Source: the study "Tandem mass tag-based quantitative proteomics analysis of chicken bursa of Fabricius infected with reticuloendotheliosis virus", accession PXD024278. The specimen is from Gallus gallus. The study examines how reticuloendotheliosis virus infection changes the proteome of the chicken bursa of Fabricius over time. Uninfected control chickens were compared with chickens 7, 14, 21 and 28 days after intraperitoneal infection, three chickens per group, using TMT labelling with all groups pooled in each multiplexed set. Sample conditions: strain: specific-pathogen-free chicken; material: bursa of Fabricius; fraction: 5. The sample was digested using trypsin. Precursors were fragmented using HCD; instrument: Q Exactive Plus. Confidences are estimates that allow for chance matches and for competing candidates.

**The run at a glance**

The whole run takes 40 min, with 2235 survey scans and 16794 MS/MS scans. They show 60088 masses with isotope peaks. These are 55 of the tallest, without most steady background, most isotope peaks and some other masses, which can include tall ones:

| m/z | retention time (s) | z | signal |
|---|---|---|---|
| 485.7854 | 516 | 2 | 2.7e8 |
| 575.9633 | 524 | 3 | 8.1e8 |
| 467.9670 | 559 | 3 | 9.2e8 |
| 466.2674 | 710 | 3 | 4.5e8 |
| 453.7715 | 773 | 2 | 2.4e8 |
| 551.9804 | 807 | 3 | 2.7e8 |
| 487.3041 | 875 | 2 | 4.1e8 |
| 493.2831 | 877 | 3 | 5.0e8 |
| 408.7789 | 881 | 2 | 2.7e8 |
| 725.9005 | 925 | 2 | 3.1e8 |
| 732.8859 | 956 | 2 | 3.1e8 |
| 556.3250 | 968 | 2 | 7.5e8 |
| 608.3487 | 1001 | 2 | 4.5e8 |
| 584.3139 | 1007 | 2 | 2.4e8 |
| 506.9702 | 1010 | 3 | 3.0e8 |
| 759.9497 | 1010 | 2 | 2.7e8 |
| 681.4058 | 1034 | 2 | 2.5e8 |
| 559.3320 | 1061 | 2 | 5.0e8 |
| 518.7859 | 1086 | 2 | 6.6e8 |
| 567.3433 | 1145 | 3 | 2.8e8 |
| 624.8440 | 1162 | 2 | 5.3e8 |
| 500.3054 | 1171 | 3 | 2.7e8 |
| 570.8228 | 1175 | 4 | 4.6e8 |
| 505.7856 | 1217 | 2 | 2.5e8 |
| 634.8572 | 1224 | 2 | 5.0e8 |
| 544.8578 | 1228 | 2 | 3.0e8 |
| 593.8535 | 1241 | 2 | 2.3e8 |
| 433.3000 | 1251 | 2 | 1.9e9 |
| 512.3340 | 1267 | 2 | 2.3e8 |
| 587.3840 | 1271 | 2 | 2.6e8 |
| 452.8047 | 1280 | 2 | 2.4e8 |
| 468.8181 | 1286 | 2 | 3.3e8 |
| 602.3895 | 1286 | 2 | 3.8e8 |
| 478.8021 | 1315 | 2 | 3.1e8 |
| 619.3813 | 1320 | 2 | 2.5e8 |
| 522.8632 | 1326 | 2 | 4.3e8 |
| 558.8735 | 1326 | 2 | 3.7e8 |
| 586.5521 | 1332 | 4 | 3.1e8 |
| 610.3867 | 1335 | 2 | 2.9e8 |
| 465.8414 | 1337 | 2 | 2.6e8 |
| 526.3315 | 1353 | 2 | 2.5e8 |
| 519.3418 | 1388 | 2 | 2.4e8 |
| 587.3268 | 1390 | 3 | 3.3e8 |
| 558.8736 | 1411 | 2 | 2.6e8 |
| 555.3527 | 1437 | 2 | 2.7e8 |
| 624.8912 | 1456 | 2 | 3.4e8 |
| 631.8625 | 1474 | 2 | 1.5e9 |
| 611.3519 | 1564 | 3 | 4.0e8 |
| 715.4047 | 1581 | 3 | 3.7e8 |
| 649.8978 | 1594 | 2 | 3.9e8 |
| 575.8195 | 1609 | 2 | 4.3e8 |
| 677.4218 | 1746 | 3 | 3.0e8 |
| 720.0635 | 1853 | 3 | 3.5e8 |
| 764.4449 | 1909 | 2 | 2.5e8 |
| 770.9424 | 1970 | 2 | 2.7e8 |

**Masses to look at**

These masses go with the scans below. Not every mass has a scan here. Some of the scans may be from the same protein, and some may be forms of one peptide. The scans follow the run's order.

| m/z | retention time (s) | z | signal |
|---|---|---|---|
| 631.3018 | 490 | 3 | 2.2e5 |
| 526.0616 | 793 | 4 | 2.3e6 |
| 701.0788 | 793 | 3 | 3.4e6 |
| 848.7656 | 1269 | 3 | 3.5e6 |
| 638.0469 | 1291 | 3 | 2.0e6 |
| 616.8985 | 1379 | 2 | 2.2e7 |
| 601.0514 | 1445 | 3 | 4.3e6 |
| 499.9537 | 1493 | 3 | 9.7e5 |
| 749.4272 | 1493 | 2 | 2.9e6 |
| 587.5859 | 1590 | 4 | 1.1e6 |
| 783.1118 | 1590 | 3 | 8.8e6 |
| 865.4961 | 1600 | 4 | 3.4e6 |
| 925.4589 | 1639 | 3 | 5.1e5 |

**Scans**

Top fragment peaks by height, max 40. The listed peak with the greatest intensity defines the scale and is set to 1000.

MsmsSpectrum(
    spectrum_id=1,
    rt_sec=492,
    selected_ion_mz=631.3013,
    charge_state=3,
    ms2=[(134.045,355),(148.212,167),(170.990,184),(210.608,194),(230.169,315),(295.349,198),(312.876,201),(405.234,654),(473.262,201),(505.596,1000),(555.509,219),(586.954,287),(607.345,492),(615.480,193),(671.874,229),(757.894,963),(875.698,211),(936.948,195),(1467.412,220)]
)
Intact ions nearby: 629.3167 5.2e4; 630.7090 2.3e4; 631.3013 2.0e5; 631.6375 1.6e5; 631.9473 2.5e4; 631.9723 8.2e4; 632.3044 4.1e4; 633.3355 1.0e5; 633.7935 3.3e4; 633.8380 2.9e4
Annotation:
- y1, 134.045
- tag ion, 230.169
- b6^2, 607.345
- b7^2, 671.874
- b9^2, 757.894
ID: [+229.1629]-K[+229.1629]REPEDEGDEDD
P(correct): 0.90

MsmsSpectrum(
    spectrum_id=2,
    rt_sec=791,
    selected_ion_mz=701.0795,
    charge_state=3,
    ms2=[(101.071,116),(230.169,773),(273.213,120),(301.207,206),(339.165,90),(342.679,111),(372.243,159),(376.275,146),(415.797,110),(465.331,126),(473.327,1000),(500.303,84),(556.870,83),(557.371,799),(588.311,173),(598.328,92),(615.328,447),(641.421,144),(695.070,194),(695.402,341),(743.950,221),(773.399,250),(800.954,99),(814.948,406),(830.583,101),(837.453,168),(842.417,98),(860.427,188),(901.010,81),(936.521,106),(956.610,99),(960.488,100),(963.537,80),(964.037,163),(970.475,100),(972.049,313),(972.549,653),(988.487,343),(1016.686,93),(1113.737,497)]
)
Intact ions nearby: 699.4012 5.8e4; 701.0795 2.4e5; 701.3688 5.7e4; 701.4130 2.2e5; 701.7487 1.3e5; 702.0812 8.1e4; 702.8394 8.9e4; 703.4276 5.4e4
Annotation:
- immonium Q, 101.071
- tag ion, 230.169
- a1, 273.213
- b1, 301.207
- b2, 372.243
- y1, 376.275
- y3^2, 415.797
- y4^2, 465.331
- y2, 473.327
- b3, 500.303
- y6^2, 557.371
- b4, 615.328
- internal PSVK[+229.1629], 641.421
- precursor-H2O^3, 695.070
- precursor-NH3^3, 695.402
- y10^2, 743.950
- b6, 773.399
- b12^2, 814.948
- y3, 830.583
- b7-H2O, 842.417
- b7, 860.427
- y13^2, 901.010
- a8, 960.488
- b8-H2O, 970.475
- b8, 988.487
- y5, 1016.686
- y6, 1113.737
ID: [+229.1629]-AAQDSASQPSVK[+229.1629]PK[+229.1629]
P(correct): 0.99

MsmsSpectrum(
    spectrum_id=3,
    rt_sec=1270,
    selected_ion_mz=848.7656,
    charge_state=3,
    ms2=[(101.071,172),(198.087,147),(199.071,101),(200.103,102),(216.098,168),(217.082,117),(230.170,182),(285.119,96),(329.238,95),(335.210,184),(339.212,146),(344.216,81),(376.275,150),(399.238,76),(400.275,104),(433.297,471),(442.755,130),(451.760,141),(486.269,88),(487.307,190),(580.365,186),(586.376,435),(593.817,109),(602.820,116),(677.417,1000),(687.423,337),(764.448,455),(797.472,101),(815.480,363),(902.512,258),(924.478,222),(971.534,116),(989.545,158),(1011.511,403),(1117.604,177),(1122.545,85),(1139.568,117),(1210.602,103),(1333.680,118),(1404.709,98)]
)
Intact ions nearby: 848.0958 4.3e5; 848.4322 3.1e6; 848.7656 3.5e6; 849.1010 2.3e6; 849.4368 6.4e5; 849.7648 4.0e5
Annotation:
- immonium Q, 101.071
- internal QS-H2O, 198.087
- internal SE-H2O, 199.071
- internal AQ, 200.103
- internal QS, 216.098
- internal SE, 217.082
- tag ion, 230.170
- b1, 329.238
- y4^2, 339.212
- y1, 376.275
- b2, 400.275
- y2, 433.297
- b3, 487.307
- y3, 580.365
- b4, 586.376
- y4, 677.417
- b5, 687.423
- y5, 764.448
- b6-H2O, 797.472
- b6, 815.480
- b7, 902.512
- y6, 924.478
- b8-H2O, 971.534
- b8, 989.545
- y7, 1011.511
- b9, 1117.604
- y8-NH3, 1122.545
- y8, 1139.568
- y9, 1210.602
- b11, 1333.680
- b12, 1404.709
ID: [+229.1629]-VASVTQSSQSEAQSC[+57.0215]SPFGK[+229.1629] at M+1
P(correct): 0.99

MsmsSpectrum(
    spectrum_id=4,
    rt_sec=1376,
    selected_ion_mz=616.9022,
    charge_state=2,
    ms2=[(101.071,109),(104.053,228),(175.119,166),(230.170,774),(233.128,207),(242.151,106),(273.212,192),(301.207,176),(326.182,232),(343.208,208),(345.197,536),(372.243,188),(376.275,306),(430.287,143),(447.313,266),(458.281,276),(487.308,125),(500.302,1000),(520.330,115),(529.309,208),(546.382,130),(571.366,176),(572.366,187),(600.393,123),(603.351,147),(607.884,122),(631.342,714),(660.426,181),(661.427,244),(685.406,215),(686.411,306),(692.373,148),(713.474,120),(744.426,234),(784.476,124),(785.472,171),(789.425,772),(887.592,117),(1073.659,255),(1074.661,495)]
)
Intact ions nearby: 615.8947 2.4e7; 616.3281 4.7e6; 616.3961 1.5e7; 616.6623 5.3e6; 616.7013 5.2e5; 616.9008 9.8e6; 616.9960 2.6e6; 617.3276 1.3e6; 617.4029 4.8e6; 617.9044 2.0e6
Annotation:
- tag ion, 230.170
- a1, 273.212
- b1, 301.207
- y1, 376.275
- b3, 487.308
- y3, 520.330
- b4, 600.393
- b5, 713.474
ID: [+229.1629]-ASVLLGSK[+229.1629]
P(correct): 0.90

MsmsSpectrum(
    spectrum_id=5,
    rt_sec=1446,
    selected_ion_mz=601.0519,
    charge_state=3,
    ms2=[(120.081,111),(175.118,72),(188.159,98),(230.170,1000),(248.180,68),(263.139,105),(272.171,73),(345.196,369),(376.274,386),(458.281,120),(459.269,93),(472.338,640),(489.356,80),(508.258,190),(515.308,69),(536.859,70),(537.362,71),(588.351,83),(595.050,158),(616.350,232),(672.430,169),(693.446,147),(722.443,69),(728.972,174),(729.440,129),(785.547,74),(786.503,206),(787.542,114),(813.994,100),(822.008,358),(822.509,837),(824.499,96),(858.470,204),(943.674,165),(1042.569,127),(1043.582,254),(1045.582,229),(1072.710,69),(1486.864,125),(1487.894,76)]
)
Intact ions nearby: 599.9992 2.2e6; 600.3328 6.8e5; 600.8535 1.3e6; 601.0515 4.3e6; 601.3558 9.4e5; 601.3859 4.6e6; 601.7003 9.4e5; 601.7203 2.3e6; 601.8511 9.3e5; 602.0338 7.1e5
Annotation:
- tag ion, 230.170
- b1, 345.196
- y1, 376.274
- b2, 458.281
- y4^2, 472.338
- b3, 515.308
- y5^2, 536.859
- y5^2+i, 537.362
- a4, 588.351
- precursor-H2O^3, 595.050
- b4, 616.350
- y8^2, 672.430
- y9^2, 728.972
- b5, 729.440
- b6, 858.470
- y4, 943.674
- y5, 1072.710
ID: [+229.1629]-DLGTIEPLK[+229.1629]K[+229.1629]
P(correct): 0.98

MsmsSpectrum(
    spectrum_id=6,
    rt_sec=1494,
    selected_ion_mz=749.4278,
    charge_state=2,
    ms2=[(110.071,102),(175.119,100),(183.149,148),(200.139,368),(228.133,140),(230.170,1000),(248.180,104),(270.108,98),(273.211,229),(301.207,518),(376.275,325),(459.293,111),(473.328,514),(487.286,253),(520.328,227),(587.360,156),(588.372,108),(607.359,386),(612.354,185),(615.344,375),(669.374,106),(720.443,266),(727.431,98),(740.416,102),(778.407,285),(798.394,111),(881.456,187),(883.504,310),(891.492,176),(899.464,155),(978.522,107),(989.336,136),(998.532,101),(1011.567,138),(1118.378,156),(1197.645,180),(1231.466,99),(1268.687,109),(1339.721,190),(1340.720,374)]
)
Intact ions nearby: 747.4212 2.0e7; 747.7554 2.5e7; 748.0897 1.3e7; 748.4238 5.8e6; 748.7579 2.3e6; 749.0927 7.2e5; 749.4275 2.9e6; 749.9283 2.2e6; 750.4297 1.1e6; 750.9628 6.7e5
Annotation:
- tag ion, 230.170
- a1, 273.211
- b1, 301.207
- y1, 376.275
- a2, 459.293
- b2, 487.286
- y3, 520.328
- y4, 607.359
- b3, 615.344
- y5, 720.443
- precursor-H2O^2, 740.416
- b4, 778.407
- y6, 883.504
- b5, 891.492
- b6, 978.522
- y7, 1011.567
- y8, 1197.645
ID: [+229.1629]-AWQYLSGSK[+229.1629]
P(correct): 0.99

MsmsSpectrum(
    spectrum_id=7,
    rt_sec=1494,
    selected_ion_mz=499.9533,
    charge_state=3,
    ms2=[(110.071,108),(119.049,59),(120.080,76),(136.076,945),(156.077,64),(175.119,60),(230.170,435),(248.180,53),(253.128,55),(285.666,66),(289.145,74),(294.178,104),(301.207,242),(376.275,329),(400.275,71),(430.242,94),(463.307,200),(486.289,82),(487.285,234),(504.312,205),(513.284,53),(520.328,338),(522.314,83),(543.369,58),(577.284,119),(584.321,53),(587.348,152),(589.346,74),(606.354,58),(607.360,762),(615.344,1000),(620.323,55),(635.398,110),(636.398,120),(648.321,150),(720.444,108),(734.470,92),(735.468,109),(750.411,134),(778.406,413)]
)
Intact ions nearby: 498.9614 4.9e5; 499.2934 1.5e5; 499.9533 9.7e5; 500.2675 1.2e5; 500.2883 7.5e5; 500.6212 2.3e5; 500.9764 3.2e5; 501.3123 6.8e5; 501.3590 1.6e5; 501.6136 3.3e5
Same neutral mass as scan 6, in a different charge state and at about the same time. The peaks in common include that scan's b1, b2, b3, b4, y1, y3, y4 and y5.
Annotation:
- immonium Y, 136.076
- tag ion, 230.170
- b1, 301.207
- y1, 376.275
- y2, 463.307
- b2, 487.285
- y3, 520.328
- a3, 587.348
- y4-H2O, 589.346
- y4, 607.360
- b3, 615.344
- y5, 720.444
- a4, 750.411
- b4, 778.406
ID: [+229.1629]-AWQYLSGSK[+229.1629]
P(correct): 0.99

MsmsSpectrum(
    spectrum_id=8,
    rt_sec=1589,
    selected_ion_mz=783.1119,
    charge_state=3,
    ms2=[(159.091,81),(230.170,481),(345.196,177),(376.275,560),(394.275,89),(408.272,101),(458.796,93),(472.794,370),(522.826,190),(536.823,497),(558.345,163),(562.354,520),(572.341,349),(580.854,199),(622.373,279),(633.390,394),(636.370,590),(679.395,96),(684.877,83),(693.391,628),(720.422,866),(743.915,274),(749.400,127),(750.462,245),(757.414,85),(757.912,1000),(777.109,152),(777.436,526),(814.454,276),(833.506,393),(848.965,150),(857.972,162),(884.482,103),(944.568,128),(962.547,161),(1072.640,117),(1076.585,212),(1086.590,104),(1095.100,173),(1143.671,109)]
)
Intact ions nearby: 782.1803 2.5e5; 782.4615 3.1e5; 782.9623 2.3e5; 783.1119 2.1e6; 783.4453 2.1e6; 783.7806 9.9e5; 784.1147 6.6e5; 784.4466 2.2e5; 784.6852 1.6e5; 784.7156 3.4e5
Annotation:
- immonium W, 159.091
- tag ion, 230.170
- b1, 345.196
- y1, 376.275
- b3^2, 408.272
- b4^2, 472.794
- b5^2, 536.823
- y2, 562.354
- b6^2, 572.341
- y3, 633.390
- b7^2, 636.370
- b8-NH3^2, 684.877
- b8^2, 693.391
- y4, 720.422
- b9-NH3^2, 749.400
- b9^2, 757.912
- precursor-H2O^3, 777.109
- precursor-NH3^3, 777.436
- b10^2, 814.454
- y5, 833.506
- b11-H2O^2, 848.965
- b11^2, 857.972
- b12-H2O^2, 884.482
- y6, 962.547
- b5, 1072.640
- y7, 1076.585
- b6, 1143.671
ID: [+229.1629]-DK[+229.1629]LEQAQNELSAWK[+229.1629]
P(correct): 0.99

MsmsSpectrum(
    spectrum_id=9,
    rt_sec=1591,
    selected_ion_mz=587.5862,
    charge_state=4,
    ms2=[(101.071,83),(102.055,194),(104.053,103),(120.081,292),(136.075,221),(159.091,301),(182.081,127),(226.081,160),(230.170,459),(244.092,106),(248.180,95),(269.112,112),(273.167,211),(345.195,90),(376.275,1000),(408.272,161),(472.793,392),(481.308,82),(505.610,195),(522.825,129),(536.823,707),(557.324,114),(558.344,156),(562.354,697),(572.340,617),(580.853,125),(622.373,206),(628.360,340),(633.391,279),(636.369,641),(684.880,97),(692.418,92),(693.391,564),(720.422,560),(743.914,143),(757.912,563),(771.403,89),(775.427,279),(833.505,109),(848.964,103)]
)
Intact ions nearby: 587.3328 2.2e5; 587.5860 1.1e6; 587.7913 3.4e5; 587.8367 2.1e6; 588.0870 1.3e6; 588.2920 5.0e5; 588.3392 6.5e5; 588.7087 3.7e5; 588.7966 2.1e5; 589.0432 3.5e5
Same neutral mass as scan 8, in a different charge state and at about the same time. The peaks in common include scan 8's b7^2, b8^2, b9^2, y1, y2, y3, y4 and y5.
Annotation:
- immonium Q, 101.071
- immonium E, 102.055
- immonium W, 159.091
- internal NE-H2O, 226.081
- tag ion, 230.170
- internal NE, 244.092
- y2-NH3^2, 273.167
- b1, 345.195
- y1, 376.275
- b3^2, 408.272
- b4^2, 472.793
- b5^2, 536.823
- y2, 562.354
- b6^2, 572.340
- y3, 633.391
- b7^2, 636.369
- b8-NH3^2, 684.880
- b8^2, 693.391
- y4, 720.422
- b9^2, 757.912
- y5, 833.505
- b11-H2O^2, 848.964
ID: [+229.1629]-DK[+229.1629]LEQAQNELSAWK[+229.1629]
P(correct): 0.99

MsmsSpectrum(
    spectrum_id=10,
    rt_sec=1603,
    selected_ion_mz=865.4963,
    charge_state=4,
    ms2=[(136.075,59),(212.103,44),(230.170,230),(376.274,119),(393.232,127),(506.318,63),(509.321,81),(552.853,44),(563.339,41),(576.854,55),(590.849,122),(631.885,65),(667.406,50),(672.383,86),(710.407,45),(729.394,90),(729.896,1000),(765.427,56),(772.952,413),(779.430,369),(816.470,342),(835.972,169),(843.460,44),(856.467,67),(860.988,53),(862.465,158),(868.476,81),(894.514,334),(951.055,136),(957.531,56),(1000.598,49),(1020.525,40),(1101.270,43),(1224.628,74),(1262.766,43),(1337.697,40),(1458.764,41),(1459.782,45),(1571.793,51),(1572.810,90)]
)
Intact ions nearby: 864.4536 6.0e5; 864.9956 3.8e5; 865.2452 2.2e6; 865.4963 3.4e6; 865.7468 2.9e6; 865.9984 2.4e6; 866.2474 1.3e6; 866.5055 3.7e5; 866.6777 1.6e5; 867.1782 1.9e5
Annotation:
- immonium Y, 136.075
- internal PN, 212.103
- tag ion, 230.170
- y1, 376.274
- b5^2, 509.321
- y5^2, 552.853
- b6^2, 590.849
- y7^2, 631.885
- y8^2, 667.406
- b7^2, 672.383
- b8^2, 729.896
- y10^2, 772.952
- b9^2, 779.430
- y11^2, 816.470
- b10^2, 835.972
- precursor-NH3^4, 860.988
- y13^2, 894.514
- y14^2, 951.055
- b13^2, 957.531
- y15^2, 1000.598
- y7, 1262.766
ID: [+229.1629]-VK[+229.1629]ETTYYDVLGVSPNASAEELK[+229.1629]K[+229.1629] at M+1
P(correct): 0.99

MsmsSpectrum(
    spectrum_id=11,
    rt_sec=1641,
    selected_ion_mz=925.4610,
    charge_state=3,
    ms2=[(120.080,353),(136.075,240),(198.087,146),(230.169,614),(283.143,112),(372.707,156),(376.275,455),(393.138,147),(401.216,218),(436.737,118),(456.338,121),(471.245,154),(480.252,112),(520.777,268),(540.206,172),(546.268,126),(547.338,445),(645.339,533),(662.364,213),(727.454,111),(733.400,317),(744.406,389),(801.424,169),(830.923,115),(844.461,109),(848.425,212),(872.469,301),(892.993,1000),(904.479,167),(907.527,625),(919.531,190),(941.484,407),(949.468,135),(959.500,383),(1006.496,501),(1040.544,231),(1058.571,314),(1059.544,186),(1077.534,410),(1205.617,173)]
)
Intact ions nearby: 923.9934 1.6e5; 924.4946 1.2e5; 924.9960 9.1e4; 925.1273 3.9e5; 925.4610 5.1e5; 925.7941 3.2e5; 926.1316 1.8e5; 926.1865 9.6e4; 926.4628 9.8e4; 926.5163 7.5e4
Annotation:
- immonium F, 120.080
- immonium Y, 136.075
- tag ion, 230.169
- y1, 376.275
- internal YND, 393.138
- internal FYND, 540.206
- b4, 546.268
- y3, 547.338
- b5, 645.339
- y4, 662.364
- y5, 733.400
- b6, 744.406
- b7, 801.424
- y6, 848.425
- b8, 872.469
- b9-H2O, 941.484
- y7, 949.468
- b9, 959.500
- y8, 1006.496
- b10-H2O, 1040.544
- b10, 1058.571
- y9, 1077.534
- b11, 1205.617
ID: [+229.1629]-DGGSVVGASVFYNDVAGTDADGNK[+229.1629] at M+1
P(correct): 0.98

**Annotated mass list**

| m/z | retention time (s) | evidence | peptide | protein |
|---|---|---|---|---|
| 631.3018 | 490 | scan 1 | [+229.1629]-K[+229.1629]REPEDEGDEDD | ANP32A |
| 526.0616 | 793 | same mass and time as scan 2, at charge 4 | [+229.1629]-AAQDSASQPSVK[+229.1629]PK[+229.1629] | UBE2O |
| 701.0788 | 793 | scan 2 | [+229.1629]-AAQDSASQPSVK[+229.1629]PK[+229.1629] | UBE2O |
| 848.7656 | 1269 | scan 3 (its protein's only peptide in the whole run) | [+229.1629]-VASVTQSSQSEAQSC[+57.0215]SPFGK[+229.1629] at M+1 | MPP1 (rests on one peptide) |
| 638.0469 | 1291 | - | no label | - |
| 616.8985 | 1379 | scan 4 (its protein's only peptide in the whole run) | [+229.1629]-ASVLLGSK[+229.1629] | Nuclear pore complex protein Nup93 (Q5F386) (rests on one peptide) |
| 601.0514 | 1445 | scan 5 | [+229.1629]-DLGTIEPLK[+229.1629]K[+229.1629] | ANP32A |
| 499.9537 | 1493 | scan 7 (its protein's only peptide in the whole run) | [+229.1629]-AWQYLSGSK[+229.1629] | TBC1D10A (rests on one peptide) |
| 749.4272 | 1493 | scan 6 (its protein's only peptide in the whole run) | [+229.1629]-AWQYLSGSK[+229.1629] | TBC1D10A (rests on one peptide) |
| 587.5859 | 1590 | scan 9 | [+229.1629]-DK[+229.1629]LEQAQNELSAWK[+229.1629] | WTAP |
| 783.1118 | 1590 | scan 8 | [+229.1629]-DK[+229.1629]LEQAQNELSAWK[+229.1629] | WTAP |
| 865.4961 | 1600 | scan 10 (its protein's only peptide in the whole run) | [+229.1629]-VK[+229.1629]ETTYYDVLGVSPNASAEELK[+229.1629]K[+229.1629] at M+1 | DNAJA1 (rests on one peptide) |
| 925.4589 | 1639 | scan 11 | [+229.1629]-DGGSVVGASVFYNDVAGTDADGNK[+229.1629] at M+1 | SPAG9 |

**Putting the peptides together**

- Scans 1 and 5: 2 peptides of Acidic leucine-rich nuclear phosphoprotein 32 family member (ANP32A, A0A8V0Z1K7). These scans cover residues 139-148 and 307-318 of its 318 residues.